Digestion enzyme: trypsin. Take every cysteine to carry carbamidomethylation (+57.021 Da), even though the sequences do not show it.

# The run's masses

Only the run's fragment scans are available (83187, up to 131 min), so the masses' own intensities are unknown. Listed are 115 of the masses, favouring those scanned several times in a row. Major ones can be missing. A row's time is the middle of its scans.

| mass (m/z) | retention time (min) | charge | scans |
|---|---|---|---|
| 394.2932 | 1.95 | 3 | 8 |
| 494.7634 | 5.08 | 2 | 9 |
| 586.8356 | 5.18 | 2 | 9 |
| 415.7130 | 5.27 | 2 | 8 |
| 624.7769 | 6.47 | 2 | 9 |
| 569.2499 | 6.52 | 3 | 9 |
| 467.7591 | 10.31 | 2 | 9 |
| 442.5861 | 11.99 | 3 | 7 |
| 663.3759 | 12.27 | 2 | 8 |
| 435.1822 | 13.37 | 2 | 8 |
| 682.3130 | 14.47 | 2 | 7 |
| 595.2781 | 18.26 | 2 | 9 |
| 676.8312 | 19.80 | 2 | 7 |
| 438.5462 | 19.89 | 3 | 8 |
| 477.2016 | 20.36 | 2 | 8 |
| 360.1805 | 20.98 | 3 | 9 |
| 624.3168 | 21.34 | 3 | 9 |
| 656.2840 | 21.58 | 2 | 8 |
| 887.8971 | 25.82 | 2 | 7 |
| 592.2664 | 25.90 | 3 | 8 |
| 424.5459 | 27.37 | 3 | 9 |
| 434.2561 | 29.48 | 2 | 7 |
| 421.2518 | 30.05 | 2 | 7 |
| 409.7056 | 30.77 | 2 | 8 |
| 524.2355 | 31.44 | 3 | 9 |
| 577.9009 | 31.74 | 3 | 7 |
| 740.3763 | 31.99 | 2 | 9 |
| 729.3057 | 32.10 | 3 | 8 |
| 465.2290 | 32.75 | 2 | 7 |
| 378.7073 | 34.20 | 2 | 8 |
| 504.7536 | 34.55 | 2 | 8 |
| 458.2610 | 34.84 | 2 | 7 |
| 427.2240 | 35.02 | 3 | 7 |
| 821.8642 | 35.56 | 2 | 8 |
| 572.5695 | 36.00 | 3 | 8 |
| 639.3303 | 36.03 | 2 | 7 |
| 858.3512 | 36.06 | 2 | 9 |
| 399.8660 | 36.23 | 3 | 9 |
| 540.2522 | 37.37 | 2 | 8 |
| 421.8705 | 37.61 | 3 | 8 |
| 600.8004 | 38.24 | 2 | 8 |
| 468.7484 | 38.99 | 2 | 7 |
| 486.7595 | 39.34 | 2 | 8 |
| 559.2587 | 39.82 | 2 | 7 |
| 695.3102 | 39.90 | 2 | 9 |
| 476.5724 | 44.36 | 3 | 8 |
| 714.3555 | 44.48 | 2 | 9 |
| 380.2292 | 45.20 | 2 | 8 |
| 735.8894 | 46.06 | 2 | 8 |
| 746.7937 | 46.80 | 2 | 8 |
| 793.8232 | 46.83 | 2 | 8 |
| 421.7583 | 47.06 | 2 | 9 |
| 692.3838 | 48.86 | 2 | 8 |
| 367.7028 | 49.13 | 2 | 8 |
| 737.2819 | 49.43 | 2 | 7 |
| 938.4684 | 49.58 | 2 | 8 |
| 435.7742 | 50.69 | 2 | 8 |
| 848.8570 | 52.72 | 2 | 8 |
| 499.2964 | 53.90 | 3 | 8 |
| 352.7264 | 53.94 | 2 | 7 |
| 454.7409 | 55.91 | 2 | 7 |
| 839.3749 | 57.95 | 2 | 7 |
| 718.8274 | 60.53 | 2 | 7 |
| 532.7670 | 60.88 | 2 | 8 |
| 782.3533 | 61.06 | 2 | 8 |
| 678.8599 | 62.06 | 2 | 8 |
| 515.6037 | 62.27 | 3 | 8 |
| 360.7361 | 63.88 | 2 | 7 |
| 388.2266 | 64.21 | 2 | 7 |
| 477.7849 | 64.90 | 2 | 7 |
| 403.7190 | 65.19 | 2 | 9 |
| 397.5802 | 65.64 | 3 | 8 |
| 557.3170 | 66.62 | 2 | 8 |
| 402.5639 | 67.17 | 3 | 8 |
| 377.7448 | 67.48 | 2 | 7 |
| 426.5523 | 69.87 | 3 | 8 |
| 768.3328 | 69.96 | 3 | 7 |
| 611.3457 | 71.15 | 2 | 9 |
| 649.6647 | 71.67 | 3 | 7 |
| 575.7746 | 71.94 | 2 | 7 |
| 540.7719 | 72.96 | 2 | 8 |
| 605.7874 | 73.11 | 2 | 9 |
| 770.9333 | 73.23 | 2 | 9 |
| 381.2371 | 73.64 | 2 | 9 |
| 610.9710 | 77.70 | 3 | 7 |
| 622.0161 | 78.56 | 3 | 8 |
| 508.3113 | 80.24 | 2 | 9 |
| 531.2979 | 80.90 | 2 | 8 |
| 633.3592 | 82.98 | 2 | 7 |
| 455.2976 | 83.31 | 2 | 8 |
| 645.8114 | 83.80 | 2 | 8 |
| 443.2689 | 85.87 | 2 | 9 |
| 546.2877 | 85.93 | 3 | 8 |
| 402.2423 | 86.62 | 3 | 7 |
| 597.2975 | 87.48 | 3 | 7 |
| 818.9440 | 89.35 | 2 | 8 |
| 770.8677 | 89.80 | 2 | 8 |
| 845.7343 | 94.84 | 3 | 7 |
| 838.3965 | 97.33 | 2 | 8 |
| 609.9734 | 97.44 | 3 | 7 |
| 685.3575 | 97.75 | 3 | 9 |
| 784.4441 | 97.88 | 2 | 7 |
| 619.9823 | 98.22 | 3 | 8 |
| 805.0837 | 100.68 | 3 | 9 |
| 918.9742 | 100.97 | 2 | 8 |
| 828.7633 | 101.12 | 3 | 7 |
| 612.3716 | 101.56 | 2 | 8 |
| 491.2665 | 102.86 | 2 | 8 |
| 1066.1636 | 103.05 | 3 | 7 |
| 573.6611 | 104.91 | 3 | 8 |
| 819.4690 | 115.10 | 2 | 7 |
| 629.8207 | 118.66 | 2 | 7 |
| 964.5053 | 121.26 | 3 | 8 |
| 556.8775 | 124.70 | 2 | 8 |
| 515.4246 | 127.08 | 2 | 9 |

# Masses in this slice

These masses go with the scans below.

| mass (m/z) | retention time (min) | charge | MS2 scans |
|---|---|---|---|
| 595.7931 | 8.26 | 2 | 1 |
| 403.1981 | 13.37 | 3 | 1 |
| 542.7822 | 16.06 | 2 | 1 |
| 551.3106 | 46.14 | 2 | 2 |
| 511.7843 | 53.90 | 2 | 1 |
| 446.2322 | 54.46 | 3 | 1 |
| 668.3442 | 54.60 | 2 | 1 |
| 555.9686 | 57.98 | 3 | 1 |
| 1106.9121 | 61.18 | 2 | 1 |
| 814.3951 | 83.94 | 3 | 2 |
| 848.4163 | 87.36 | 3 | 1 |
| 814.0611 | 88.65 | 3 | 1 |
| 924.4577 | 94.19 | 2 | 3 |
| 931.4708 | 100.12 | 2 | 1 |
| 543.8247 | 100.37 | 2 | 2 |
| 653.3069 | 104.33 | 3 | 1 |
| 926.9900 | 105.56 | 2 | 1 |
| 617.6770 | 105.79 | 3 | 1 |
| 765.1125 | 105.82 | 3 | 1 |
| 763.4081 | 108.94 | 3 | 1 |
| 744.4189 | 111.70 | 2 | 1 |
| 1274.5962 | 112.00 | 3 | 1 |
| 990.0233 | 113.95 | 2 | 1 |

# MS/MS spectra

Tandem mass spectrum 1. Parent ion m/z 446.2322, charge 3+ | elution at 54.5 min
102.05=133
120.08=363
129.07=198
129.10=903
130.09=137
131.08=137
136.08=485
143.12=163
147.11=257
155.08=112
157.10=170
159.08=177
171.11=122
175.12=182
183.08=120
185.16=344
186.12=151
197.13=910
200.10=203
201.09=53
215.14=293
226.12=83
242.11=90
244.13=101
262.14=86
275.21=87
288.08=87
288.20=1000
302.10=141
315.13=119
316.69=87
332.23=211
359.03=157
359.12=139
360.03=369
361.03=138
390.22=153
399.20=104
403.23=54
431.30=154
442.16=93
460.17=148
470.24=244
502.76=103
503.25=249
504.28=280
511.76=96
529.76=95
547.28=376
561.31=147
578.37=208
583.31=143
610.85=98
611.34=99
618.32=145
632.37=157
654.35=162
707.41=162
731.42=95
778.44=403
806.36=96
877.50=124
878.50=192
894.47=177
Marked peaks: 147.11 is y1 +K; 262.14 is y2 +D; 399.20 is y3 +H; 200.10 is y3++; 470.24 is y4 +A; 583.31 is y5 +I; 654.35 is y6 +A; 547.28 is y9++ +IYY; 242.11 is b3 +SPG; 129.10 is y1-H2O; 130.09 is y1-NH3; 244.13 is y2-H2O; 157.10 is a2; 136.08 is immonium Y
Peptide call: SPGIYYAIAHDK isolated at M+2, 99%

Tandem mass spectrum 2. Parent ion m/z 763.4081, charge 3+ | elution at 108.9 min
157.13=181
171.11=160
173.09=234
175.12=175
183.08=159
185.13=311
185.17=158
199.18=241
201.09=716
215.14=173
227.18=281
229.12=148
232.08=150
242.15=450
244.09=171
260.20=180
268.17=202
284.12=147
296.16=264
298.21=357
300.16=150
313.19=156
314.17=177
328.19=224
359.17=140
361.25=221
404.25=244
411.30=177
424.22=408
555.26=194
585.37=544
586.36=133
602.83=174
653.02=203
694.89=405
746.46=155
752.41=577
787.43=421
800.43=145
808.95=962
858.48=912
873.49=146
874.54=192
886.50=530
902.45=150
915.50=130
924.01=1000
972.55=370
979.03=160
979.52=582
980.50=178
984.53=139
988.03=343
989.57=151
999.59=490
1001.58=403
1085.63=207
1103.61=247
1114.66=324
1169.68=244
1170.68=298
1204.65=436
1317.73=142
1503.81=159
Marked peaks: 260.20 is y2 +LK; 404.25 is y4 +GS; 874.54 is y9; 989.57 is y10 +D; 1103.61 is y11 +N; 1204.65 is y12 +T; 602.83 is y12++; 1317.73 is y13 +L; 694.89 is y14++ +A; 1503.81 is y15 +D; 752.41 is y15++; 808.95 is y16++ +L; 858.48 is y17++ +V; 924.01 is y18++ +M; 988.03 is y19++ +Q; 201.09 is b2 +EA; 314.17 is b3 +I; 800.43 is y16-NH3++; 915.50 is y18-NH3++; 979.03 is y19-H2O++; 979.52 is y19-NH3++; 183.08 is b2-H2O; 296.16 is b3-H2O; 424.22 is b4-H2O; 555.26 is b5-H2O; 173.09 is a2; 157.13 is internal AI-CO; 171.11 is internal IG; 185.13 is internal AI; 215.14 is internal LT; 229.12 is internal LD; 242.15 is internal IQ; 300.16 is internal LDA; 313.19 is internal AIQ; 328.19 is internal VLD; 359.17 is internal QMV
Peptide call: EAIQMVLDALTNDKTGAIGSLK, 99%

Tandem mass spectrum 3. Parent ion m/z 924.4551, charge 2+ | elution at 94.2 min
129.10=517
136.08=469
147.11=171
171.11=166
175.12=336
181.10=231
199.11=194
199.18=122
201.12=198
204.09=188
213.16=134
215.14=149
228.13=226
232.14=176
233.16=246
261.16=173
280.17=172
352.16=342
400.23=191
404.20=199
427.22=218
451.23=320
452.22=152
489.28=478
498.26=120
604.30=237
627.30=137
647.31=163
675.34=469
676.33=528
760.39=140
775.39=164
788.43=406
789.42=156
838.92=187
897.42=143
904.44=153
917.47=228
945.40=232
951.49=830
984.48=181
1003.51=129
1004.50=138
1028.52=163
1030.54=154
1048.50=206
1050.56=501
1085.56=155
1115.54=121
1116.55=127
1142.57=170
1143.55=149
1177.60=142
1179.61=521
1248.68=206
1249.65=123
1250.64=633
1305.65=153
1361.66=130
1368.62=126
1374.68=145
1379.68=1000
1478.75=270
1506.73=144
Marked peaks: 175.12 is y1 +R; 232.14 is y2 +G; 489.28 is y5 +GTV; 604.30 is y6 +D; 675.34 is y7 +A; 788.43 is y8 +L; 951.49 is y9 +Y; 1050.56 is y10 +V; 1179.61 is y11 +E; 1250.64 is y12 +A; 1379.68 is y13 +E; 1478.75 is y14 +V; 838.92 is y16++ +PT; 897.42 is b9; 1361.66 is y13-H2O; 352.16 is b4-H2O; 451.23 is b5-H2O; 452.22 is b5-NH3; 171.11 is internal PT-CO; 181.10 is internal PT-H2O; 199.11 is internal PT; 201.12 is internal TV; 427.22 is internal PTVE; 498.26 is internal PTVEA; 627.30 is internal PTVEAE; 136.08 is immonium Y
Peptide call: GNPTVEAEVYLADGTVGR, 90%

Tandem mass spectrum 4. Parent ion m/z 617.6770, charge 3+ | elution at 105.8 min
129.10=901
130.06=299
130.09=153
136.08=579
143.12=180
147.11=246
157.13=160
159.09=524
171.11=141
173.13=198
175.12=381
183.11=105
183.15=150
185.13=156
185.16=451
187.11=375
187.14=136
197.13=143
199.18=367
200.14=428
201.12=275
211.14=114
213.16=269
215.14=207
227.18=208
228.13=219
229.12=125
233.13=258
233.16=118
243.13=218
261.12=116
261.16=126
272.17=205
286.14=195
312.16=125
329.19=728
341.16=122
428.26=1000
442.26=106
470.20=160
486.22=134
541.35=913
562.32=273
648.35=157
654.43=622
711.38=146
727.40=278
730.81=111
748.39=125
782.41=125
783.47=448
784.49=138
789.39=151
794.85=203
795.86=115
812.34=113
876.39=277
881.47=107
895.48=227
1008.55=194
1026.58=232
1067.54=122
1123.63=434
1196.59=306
Marked peaks: 175.12 is y1 +R; 272.17 is y2 +P; 329.19 is y3 +G; 428.26 is y4 +V; 541.35 is y5 +I; 654.43 is y6 +I; 783.47 is y7 +E; 1026.58 is y9 +GW; 1123.63 is y10 +P; 562.32 is y10++; 286.14 is b3 +GDL; 486.22 is b5 +EA; 727.40 is b7 +KL; 881.47 is b9 +PG; 1067.54 is b10 +W; 1196.59 is b11 +E; 312.16 is y3-NH3; 1008.55 is y9-H2O; 183.15 is internal LP-CO; 185.16 is internal IV-CO; 199.18 is internal II-CO; 200.14 is internal AK; 201.12 is internal DL-CO; 211.14 is internal LP; 213.16 is internal IV; 215.14 is internal LE-CO; 227.18 is internal II; 229.12 is internal DL; 243.13 is internal LE; 341.16 is internal PGW; 442.26 is internal LEAK; 470.20 is internal PGWE; 159.09 is immonium W
Peptide call: GDLEAKLPGWEIIVGPR isolated at M+1, 99%

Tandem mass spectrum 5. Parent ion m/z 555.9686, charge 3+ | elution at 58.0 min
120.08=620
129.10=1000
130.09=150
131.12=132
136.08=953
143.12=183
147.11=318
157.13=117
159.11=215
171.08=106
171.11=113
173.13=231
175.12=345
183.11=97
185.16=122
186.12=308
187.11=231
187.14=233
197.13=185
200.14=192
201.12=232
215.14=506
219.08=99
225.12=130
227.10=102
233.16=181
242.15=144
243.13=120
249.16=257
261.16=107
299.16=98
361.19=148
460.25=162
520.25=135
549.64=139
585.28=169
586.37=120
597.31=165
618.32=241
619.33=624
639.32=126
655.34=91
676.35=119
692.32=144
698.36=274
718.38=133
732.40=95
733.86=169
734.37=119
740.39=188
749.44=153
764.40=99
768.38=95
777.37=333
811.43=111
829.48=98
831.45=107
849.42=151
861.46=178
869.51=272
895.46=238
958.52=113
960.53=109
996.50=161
Marked peaks: 175.12 is y1 +R; 361.19 is y3 +AD; 460.25 is y4 +V; 597.31 is y5 +H; 299.16 is y5++; 698.36 is y6 +T; 811.43 is y7 +I; 619.33 is y11++; 243.13 is b2 +EL; 225.12 is b2-H2O; 215.14 is a2; 549.64 is p-H2O+++
Peptide call: ELGKPESLITHVADR isolated at M+1, 99%

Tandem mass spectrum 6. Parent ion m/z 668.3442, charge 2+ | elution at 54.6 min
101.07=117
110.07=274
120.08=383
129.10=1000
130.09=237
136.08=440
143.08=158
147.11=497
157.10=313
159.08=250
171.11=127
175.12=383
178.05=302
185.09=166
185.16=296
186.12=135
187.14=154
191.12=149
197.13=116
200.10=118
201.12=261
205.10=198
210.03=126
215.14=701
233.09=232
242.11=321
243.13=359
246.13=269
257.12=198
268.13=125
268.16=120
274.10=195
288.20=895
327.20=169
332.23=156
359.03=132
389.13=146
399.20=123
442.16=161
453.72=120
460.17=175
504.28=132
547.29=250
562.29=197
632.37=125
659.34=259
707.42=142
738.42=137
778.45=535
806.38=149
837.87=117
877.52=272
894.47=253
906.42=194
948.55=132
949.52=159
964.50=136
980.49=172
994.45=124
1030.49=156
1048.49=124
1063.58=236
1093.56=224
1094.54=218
Marked peaks: 147.11 is y1 +K; 399.20 is y3 +HD; 980.49 is y8; 1093.56 is y9 +I; 547.29 is y9++; 185.09 is b2 +SP; 242.11 is b3 +G; 129.10 is y1-H2O; 130.09 is y1-NH3; 157.10 is a2; 110.07 is immonium H; 136.08 is immonium Y
Peptide call: SPGIYYAIAHDK isolated at M+1, 40%; EIAQDFKTDLR, 15%

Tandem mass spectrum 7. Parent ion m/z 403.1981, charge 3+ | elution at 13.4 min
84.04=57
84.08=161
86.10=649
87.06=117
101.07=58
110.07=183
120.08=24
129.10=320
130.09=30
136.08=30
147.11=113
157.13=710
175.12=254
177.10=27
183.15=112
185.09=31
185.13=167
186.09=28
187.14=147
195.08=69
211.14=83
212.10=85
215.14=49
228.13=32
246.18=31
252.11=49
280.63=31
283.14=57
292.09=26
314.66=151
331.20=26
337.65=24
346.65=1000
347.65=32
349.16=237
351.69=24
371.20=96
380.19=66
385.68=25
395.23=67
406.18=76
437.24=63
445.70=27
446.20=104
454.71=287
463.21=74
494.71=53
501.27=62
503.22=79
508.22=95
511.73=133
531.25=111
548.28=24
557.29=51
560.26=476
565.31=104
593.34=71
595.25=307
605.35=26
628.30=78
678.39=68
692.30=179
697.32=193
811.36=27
Marked peaks: none
Peptide call: no peptide assigned

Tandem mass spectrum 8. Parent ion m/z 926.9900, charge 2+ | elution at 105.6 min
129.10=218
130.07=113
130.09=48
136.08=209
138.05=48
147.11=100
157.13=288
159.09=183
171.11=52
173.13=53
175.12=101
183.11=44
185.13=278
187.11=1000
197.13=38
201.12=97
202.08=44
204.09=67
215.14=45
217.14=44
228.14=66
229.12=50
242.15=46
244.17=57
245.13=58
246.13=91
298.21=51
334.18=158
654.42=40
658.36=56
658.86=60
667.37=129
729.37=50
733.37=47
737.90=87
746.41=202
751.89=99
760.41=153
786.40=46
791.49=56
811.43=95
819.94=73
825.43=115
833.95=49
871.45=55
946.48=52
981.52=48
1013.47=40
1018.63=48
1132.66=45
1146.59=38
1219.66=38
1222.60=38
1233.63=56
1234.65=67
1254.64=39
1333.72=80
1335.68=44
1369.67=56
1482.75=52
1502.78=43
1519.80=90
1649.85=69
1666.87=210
Marked peaks: 187.11 is y2 +PA; 334.18 is y3 +F; 185.13 is b2 +AI; 298.21 is b3 +L; 654.42 is b6 +DKL; 1132.66 is b10; 1333.72 is b12 +SN; 667.37 is b12++; 1519.80 is b13 +W; 760.41 is b13++; 1666.87 is b14 +F; 833.95 is b14++; 658.36 is b12-H2O++; 1502.78 is b13-NH3; 751.89 is b13-NH3++; 1649.85 is b14-NH3; 825.43 is b14-NH3++; 157.13 is a2; 201.12 is internal LD-CO; 202.08 is internal NS; 217.14 is internal FP-CO; 228.14 is internal NL; 229.12 is internal LD; 245.13 is internal FP; 159.09 is immonium W; 658.86 is b12-H2O++ isotope
Peptide call: AILDKLHNLNSNWFPA, 99%

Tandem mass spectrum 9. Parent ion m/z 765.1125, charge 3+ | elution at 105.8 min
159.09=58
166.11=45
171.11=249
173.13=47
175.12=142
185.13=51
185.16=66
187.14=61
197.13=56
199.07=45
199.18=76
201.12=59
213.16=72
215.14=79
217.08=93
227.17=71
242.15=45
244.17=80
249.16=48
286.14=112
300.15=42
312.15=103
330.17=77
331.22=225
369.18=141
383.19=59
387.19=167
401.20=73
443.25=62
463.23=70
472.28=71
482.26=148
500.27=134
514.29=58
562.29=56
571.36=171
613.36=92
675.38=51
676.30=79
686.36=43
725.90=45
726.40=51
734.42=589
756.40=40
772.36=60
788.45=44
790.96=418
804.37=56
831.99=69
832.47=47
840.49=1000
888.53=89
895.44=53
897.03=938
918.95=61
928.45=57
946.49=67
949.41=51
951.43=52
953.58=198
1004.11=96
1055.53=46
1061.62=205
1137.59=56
Marked peaks: 175.12 is y1 +R; 331.22 is y2 +R; 166.11 is y2++; 571.36 is y9++; 734.42 is y12++ +PND; 790.96 is y13++ +I; 840.49 is y14++ +V; 897.03 is y15++ +I; 953.58 is y16++ +L; 1004.11 is y17++ +T; 1061.62 is y18++ +D; 171.11 is b2 +AV; 286.14 is b3 +D; 387.19 is b4 +T; 500.27 is b5 +L; 613.36 is b6 +I; 725.90 is y12-NH3++; 369.18 is b4-H2O; 482.26 is b5-H2O; 472.28 is a5; 185.16 is internal IV-CO; 187.14 is internal TL-CO; 197.13 is internal TL-H2O; 199.07 is internal DT-H2O; 199.18 is internal LI-CO; 213.16 is internal IV; 215.14 is internal TL; 217.08 is internal DT; 227.17 is internal LI; 312.15 is internal DTL-H2O; 330.17 is internal DTL; 443.25 is internal DTLI; 726.40 is y12-NH3++ isotope
Peptide call: AVDTLIVIPNDKLLEIVDRR isolated at M+1, 99%

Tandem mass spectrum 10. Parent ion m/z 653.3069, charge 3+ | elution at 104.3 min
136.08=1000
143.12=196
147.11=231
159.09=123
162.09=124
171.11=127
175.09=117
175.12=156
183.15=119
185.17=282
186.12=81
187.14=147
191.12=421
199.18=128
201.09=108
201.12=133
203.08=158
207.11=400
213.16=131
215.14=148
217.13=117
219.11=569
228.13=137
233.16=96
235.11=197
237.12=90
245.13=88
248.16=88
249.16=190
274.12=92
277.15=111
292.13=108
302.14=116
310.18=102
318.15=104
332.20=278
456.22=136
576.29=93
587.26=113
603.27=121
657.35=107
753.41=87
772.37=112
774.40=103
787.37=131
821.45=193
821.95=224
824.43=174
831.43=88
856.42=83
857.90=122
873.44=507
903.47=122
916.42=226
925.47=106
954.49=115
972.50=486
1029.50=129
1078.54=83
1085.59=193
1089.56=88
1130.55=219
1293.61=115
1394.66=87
Marked peaks: 147.11 is y1 +K; 456.22 is y4 +HDG; 587.26 is y5 +M; 787.37 is y7 +SL; 916.42 is y8 +E; 1029.50 is y9 +I; 1130.55 is y10 +T; 1293.61 is y11 +Y; 1394.66 is y12 +T; 235.11 is b2 +FS; 292.13 is b3 +G; 186.12 is y2-H2O; 274.12 is b3-H2O; 207.11 is a2; 136.08 is immonium Y
Peptide call: FSGAEATYTIESLMHDGK isolated at M+1, 99%

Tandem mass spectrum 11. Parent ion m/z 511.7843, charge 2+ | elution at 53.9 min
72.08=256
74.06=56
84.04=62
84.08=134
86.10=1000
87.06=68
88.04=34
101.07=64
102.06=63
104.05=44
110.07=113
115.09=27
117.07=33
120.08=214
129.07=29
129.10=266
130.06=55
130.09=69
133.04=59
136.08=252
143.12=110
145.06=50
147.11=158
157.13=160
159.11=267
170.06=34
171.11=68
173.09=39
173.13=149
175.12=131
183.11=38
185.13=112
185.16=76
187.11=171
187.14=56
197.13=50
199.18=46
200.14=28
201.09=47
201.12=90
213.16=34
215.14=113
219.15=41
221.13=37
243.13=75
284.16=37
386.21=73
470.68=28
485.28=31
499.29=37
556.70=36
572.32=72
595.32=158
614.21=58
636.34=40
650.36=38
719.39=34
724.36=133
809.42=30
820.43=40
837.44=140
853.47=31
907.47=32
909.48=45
Marked peaks: 175.12 is y1 +R; 650.36 is y5; 909.48 is y8 +AST; 185.13 is b2 +IA; 485.28 is y4-H2O; 820.43 is y7-H2O; 157.13 is a2; 74.06 is immonium T; 84.04 is immonium Q-NH3; 86.10 is immonium L/I; 101.07 is immonium Q; 120.08 is immonium F
Peptide call: IASTFQISR, 50%

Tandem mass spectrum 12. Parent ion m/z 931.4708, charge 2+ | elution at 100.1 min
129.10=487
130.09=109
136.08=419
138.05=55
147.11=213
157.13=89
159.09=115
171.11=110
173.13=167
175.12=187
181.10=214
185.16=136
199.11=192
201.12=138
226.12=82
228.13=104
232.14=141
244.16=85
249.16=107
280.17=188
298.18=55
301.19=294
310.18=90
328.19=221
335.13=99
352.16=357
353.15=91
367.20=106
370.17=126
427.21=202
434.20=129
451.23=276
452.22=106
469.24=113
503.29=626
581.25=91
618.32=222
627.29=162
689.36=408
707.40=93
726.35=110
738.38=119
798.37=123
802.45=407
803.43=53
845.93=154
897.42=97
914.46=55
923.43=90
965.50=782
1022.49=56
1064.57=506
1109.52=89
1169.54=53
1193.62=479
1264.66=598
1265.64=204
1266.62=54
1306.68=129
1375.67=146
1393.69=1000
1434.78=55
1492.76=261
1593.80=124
Marked peaks: none
Peptide call: no peptide assigned

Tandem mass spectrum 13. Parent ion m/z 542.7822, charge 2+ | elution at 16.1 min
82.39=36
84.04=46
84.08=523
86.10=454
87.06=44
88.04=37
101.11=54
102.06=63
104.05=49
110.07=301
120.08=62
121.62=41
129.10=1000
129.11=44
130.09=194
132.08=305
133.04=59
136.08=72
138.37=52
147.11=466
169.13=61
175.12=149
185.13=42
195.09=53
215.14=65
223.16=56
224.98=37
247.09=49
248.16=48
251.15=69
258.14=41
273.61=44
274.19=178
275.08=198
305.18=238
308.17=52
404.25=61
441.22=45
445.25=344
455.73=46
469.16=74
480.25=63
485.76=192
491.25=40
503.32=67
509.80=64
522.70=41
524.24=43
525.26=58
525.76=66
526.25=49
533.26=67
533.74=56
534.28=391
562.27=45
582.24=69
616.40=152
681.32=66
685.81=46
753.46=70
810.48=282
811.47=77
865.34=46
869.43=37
Marked peaks: 147.11 is y1 +K; 248.16 is y2 +T; 305.18 is y3 +G; 404.25 is y4 +V; 503.32 is y5 +V; 616.40 is y6 +I; 753.46 is y7 +H; 810.48 is y8 +G; 485.76 is y9++ +C; 275.08 is b2 +NC; 469.16 is b4 +GH; 582.24 is b5 +I; 681.32 is b6 +V; 129.10 is y1-H2O; 130.09 is y1-NH3; 87.06 is a1; 247.09 is a2; 534.28 is p-NH3++; 195.09 is internal GH; 223.16 is internal HI-CO; 251.15 is internal HI; 258.14 is internal VGT; 308.17 is internal GHI; 84.08 is immonium K-NH3; 86.10 is immonium L/I; 101.11 is immonium K; 110.07 is immonium H; 133.04 is immonium C(cam)
Peptide call: NCGHIVVGTK, 99%

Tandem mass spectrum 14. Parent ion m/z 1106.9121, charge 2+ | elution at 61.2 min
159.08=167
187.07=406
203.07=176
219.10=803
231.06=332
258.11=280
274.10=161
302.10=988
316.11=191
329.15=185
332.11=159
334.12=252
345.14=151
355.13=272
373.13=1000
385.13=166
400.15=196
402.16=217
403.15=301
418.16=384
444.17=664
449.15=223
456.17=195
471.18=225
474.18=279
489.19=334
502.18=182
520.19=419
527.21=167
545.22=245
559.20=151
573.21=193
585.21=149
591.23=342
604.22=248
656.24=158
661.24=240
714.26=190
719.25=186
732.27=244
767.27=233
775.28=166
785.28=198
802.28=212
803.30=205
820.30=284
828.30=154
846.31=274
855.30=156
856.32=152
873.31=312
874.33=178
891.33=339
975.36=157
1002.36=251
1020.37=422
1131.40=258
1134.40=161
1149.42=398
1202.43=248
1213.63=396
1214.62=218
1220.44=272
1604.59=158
Marked peaks: 219.10 is y2 +AE; 334.12 is y3 +D; 449.15 is y4 +D; 520.19 is y5 +A; 591.23 is y6 +A; 203.07 is b2 +SD; 418.16 is b5 +SGA; 489.19 is b6 +A; 604.22 is b7 +D; 719.25 is b8 +D; 820.30 is b9 +T; 891.33 is b10 +A; 1020.37 is b11 +E; 1149.42 is b12 +E; 316.11 is y3-H2O; 502.18 is y5-H2O; 573.21 is y6-H2O; 975.36 is y10-H2O; 400.15 is b5-H2O; 471.18 is b6-H2O; 802.28 is b9-H2O; 1002.36 is b11-H2O; 1131.40 is b12-H2O; 1202.43 is b13-H2O; 1604.59 is b17-H2O; 159.08 is internal AD-CO; 187.07 is internal AD; 231.06 is internal DD; 258.11 is internal AAD; 302.10 is internal ADD; 329.15 is internal DAAA; 332.11 is internal DDT; 373.13 is internal AADD; 403.15 is internal ADDT
Peptide call: SDSGAADDTAEEATDDAAADDAE, 99%

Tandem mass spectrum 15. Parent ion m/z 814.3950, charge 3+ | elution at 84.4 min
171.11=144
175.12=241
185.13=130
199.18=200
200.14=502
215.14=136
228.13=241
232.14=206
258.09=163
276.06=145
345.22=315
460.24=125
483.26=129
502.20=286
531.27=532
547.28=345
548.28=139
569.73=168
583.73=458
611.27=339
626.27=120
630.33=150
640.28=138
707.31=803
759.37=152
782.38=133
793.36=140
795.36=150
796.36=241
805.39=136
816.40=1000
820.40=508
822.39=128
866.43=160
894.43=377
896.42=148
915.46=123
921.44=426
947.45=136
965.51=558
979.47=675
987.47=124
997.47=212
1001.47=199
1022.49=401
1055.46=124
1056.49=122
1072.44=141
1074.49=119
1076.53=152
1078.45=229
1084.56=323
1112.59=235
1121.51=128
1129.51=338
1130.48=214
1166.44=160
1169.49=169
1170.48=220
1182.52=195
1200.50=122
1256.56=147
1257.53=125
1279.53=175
Marked peaks: 965.51 is y8; 483.26 is y8++; 1112.59 is y9 +F; 987.47 is y16++; 796.36 is b7; 1072.44 is b9 +M[Oxidation]E; 1200.50 is b10 +Q; 548.28 is y9-NH3++; 1001.47 is b17-NH3++; 171.11 is a2
Peptide call: TPMHISEM[Oxidation]EQKFPEAFVQFK isolated at M+1, 60%

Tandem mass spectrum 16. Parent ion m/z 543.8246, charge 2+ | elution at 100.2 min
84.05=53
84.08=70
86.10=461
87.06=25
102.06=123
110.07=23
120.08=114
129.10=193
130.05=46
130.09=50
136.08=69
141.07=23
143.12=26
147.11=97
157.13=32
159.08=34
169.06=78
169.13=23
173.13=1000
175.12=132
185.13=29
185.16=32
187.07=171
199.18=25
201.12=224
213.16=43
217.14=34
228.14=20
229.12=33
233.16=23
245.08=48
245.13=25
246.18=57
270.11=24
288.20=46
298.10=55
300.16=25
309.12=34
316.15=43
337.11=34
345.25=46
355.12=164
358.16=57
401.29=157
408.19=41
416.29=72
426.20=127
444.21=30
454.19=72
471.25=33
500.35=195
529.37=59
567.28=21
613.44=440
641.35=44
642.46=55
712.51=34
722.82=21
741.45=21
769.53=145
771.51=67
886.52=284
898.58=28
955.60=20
Marked peaks: 147.11 is y1 +K; 246.18 is y2 +V; 345.25 is y3 +V; 416.29 is y4 +A; 529.37 is y5 +I; 642.46 is y6 +L; 886.52 is y8 +DE; 201.12 is b2 +SI; 316.15 is b3 +D; 129.10 is y1-H2O; 130.09 is y1-NH3; 173.13 is a2; 157.13 is internal IA-CO; 185.13 is internal IA; 229.12 is internal ID; 245.08 is internal DE; 358.16 is internal IDE; 471.25 is internal IDEL; 84.05 is immonium E-H2O; 84.08 is immonium K-NH3; 86.10 is immonium L/I; 102.06 is immonium E
Peptide call: SIDELIAVVK, 99%

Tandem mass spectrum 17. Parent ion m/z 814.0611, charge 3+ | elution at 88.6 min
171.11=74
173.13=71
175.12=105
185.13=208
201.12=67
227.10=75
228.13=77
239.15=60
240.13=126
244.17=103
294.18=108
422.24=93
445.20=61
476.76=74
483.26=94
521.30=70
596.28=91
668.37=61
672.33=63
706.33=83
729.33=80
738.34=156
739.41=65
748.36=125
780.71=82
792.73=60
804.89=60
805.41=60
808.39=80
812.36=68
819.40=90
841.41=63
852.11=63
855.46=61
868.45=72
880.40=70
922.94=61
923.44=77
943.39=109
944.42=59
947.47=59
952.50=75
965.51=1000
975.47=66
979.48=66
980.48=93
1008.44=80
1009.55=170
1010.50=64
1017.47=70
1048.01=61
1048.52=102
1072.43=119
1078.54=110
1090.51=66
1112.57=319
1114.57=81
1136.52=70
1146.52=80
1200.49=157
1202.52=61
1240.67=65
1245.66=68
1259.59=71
Marked peaks: 294.18 is y2 +FK; 422.24 is y3 +Q; 521.30 is y4 +V; 668.37 is y5 +F; 739.41 is y6 +A; 868.45 is y7 +E; 965.51 is y8 +P; 483.26 is y8++; 1112.57 is y9 +F; 1240.67 is y10 +K; 922.94 is y15++; 979.48 is y16++ +I; 1048.01 is y17++ +H; 596.28 is b5; 812.36 is b7 +SE; 943.39 is b8 +M; 1072.43 is b9 +E; 1200.49 is b10 +Q; 738.34 is b12++ +KF; 748.36 is b7-CH4SO; 1008.44 is b9-CH4SO; 729.33 is b12-H2O++; 171.11 is a2; 792.73 is p-CH4SO+++; 808.39 is p-NH3+++; 173.13 is internal IS-CO; 201.12 is internal IS; 227.10 is internal PE; 228.13 is internal VQ; 445.20 is internal FPEA; 672.33 is internal PEAFVQ; 923.44 is y15++ isotope
Peptide call: TPM[Oxidation]HISEMEQKFPEAFVQFK, 99%

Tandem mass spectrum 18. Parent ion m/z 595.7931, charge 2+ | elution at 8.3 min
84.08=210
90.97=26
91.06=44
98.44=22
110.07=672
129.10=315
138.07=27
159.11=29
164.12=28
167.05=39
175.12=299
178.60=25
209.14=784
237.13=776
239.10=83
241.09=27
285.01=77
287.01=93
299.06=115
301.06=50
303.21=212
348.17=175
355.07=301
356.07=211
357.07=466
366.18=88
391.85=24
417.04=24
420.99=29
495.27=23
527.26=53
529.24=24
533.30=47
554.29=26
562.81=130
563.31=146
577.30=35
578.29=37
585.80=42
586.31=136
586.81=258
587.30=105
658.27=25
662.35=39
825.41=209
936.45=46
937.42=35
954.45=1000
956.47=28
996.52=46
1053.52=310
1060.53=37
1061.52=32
Marked peaks: 175.12 is y1 +R; 303.21 is y2 +K; 533.30 is y4 +TE; 662.35 is y5 +E; 825.41 is y6 +Y; 954.45 is y7 +E; 1053.52 is y8 +V; 527.26 is y8++; 237.13 is b2 +HV; 366.18 is b3 +E; 529.24 is b4 +Y; 936.45 is y7-H2O; 937.42 is y7-NH3; 348.17 is b3-H2O; 209.14 is a2; 84.08 is immonium K-NH3; 110.07 is immonium H
Peptide call: HVEYETEKR, 99%

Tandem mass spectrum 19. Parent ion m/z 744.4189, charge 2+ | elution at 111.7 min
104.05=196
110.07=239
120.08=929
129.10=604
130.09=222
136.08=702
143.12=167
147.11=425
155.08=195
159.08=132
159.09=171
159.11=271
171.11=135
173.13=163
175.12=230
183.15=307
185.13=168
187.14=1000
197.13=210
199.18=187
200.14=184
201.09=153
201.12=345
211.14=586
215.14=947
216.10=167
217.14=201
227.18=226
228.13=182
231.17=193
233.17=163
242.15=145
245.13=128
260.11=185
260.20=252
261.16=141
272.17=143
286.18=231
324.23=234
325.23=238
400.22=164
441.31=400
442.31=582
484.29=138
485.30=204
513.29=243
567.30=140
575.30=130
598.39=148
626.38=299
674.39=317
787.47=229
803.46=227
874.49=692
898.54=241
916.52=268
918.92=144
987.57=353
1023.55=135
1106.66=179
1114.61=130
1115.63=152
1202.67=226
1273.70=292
Marked peaks: 147.11 is y1 +K; 260.20 is y2 +I; 803.46 is y7; 874.49 is y8 +A; 987.57 is y9 +I; 1115.63 is y10 +Q; 1202.67 is y11 +S; 1273.70 is y12 +A; 215.14 is b2 +TL; 286.18 is b3 +A; 129.10 is y1-H2O; 130.09 is y1-NH3; 197.13 is b2-H2O; 187.14 is a2; 400.22 is internal LASQ
Peptide call: TLASQIASDLLDIK, 99%

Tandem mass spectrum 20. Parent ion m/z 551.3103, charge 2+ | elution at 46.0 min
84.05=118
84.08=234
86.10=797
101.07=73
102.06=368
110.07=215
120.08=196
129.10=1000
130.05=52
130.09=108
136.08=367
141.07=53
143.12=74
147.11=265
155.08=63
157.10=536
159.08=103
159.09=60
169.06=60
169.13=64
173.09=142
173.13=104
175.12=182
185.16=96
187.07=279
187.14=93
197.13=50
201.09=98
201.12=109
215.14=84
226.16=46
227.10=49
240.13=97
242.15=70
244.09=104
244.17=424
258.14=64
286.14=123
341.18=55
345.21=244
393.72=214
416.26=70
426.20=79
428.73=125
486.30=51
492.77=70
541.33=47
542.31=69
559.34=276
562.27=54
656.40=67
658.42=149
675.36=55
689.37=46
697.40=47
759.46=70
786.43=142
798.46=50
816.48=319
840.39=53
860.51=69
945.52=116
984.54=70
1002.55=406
Marked peaks: 147.11 is y1 +K; 244.17 is y2 +P; 345.21 is y3 +T; 559.34 is y5 +TL; 658.42 is y6 +V; 759.46 is y7 +T; 816.48 is y8 +G; 945.52 is y9 +E; 1002.55 is y10 +G; 157.10 is b2 +VG; 286.14 is b3 +E; 130.09 is y1-NH3; 226.16 is y2-H2O; 541.33 is y5-H2O; 984.54 is y10-H2O; 492.77 is y10-H2O++; 426.20 is b5-H2O; 129.10 is a2; 258.14 is a3; 542.31 is p-H2O++; 141.07 is internal GT-H2O; 159.08 is internal GT; 169.06 is internal GE-H2O; 173.13 is internal TV-CO; 187.07 is internal GE; 187.14 is internal TL-CO; 197.13 is internal TL-H2O; 201.12 is internal TV; 215.14 is internal TL; 244.09 is internal GEG; 84.05 is immonium E-H2O; 84.08 is immonium K-NH3; 86.10 is immonium L/I; 102.06 is immonium E
Peptide call: VGEGTVTLTPK, 99%

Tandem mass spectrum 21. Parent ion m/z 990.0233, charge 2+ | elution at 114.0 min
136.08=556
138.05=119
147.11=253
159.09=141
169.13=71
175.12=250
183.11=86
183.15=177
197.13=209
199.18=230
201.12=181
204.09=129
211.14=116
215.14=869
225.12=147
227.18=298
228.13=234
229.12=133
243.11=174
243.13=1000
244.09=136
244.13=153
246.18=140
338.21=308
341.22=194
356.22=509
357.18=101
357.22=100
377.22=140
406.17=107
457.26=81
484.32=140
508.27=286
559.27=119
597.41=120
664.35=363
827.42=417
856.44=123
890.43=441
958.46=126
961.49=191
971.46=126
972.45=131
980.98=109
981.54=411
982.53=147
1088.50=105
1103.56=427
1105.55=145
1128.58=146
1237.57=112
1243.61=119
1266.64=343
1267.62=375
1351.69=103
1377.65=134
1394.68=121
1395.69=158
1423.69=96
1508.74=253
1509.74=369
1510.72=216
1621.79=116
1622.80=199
Marked peaks: 147.11 is y1 +K; 246.18 is y2 +V; 377.22 is y3 +M; 508.27 is y4 +M; 664.35 is y6 +GV; 827.42 is y7 +Y; 1103.56 is y9 +LY; 1266.64 is y10 +Y; 1394.68 is y11 +Q; 1508.74 is y12 +N; 1621.79 is y13 +L; 243.13 is b2 +EI; 356.22 is b3 +L; 1377.65 is y11-NH3; 225.12 is b2-H2O; 338.21 is b3-H2O; 856.44 is b7-H2O; 215.14 is a2; 199.18 is internal IL-CO; 227.18 is internal IL; 228.13 is internal LN; 243.11 is internal NQ; 341.22 is internal LLN; 406.17 is internal NQY; 136.08 is immonium Y; 1395.69 is y11 isotope; 1509.74 is y12 isotope; 1622.80 is y13 isotope
Peptide call: EILLNQYLYYGVMMVK isolated at M+2, 98%

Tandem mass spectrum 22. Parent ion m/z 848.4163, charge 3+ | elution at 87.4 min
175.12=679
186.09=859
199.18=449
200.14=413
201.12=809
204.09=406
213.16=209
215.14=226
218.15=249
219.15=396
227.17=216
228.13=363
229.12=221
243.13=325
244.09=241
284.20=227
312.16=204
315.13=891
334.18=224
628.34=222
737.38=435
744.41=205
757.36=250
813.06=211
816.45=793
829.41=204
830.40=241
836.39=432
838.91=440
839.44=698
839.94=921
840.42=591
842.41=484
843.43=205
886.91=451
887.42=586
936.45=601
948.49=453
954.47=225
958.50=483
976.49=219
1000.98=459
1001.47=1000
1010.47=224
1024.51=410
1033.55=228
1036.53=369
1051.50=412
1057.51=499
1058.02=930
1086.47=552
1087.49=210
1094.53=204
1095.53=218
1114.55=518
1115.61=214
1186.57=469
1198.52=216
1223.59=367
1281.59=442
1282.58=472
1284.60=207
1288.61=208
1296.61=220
Marked peaks: none
Peptide call: unassigned

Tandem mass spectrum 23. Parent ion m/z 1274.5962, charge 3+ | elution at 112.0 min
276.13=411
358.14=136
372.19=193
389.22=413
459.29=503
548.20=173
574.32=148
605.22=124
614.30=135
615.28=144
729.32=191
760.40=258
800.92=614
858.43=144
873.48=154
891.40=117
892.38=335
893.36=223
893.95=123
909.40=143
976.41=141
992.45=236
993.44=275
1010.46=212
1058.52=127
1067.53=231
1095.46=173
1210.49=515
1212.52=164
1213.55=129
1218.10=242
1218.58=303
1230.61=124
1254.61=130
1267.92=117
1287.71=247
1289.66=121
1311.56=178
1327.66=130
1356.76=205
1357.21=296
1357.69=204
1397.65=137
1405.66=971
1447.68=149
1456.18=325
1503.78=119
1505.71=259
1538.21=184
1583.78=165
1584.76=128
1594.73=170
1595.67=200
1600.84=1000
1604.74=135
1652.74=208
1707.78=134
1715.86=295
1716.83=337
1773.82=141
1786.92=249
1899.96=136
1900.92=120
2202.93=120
Marked peaks: 459.29 is y4; 574.32 is y5 +D; 760.40 is y6 +W; 873.48 is y7 +L; 1287.71 is y11; 1503.78 is y13 +TD; 1600.84 is y14 +P; 800.92 is y14++; 1715.86 is y15 +D; 858.43 is y15++; 1786.92 is y16 +A; 893.95 is y16++; 1899.96 is y17 +L; 1067.53 is y19++ +SF; 1218.10 is y22++ +GDE; 1405.66 is y25++ +PYD; 1456.18 is y26++ +T; 1594.73 is y28++ +NY; 276.13 is b2 +QF; 389.22 is b3 +I; 909.40 is b7; 1010.46 is b8 +T; 1583.78 is y14-NH3; 1058.52 is y19-H2O++; 1447.68 is y26-NH3++; 372.19 is b3-NH3; 614.30 is b5-H2O; 615.28 is b5-NH3; 729.32 is b6-NH3; 891.40 is b7-H2O; 892.38 is b7-NH3; 992.45 is b8-H2O; 993.44 is b8-NH3; 2202.93 is b19-NH3; 1707.78 is b30-H2O++; 1267.92 is p-H2O+++; 358.14 is internal QDN; 548.20 is internal PYDGD
Peptide call: QFIQDNYTPYDGDESFLADPTDATNKLWDALQK isolated at M+2, 99%

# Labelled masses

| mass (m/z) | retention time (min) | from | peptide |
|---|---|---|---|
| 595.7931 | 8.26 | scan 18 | HVEYETEKR |
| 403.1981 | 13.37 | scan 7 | unknown |
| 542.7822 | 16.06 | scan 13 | NCGHIVVGTK |
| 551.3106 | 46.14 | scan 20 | VGEGTVTLTPK |
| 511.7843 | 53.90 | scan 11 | IASTFQISR (uncertain) |
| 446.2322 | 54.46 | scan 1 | SPGIYYAIAHDK isolated at M+2 |
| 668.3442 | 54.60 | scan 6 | SPGIYYAIAHDK isolated at M+1 (only a guess) |
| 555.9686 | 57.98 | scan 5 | ELGKPESLITHVADR isolated at M+1 |
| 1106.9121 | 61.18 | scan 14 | SDSGAADDTAEEATDDAAADDAE |
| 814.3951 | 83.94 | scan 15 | TPMHISEM[Oxidation]EQKFPEAFVQFK isolated at M+1 (uncertain) |
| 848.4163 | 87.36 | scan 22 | unknown |
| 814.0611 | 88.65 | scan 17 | TPM[Oxidation]HISEMEQKFPEAFVQFK |
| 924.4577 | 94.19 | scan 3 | GNPTVEAEVYLADGTVGR |
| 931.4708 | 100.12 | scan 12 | unknown |
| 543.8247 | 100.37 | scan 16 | SIDELIAVVK |
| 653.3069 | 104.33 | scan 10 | FSGAEATYTIESLMHDGK isolated at M+1 |
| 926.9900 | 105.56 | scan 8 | AILDKLHNLNSNWFPA |
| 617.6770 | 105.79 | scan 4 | GDLEAKLPGWEIIVGPR isolated at M+1 |
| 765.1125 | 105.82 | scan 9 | AVDTLIVIPNDKLLEIVDRR isolated at M+1 |
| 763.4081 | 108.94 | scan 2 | EAIQMVLDALTNDKTGAIGSLK |
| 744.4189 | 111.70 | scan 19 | TLASQIASDLLDIK |
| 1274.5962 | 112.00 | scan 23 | QFIQDNYTPYDGDESFLADPTDATNKLWDALQK isolated at M+2 |
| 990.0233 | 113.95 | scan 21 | EILLNQYLYYGVMMVK isolated at M+2 |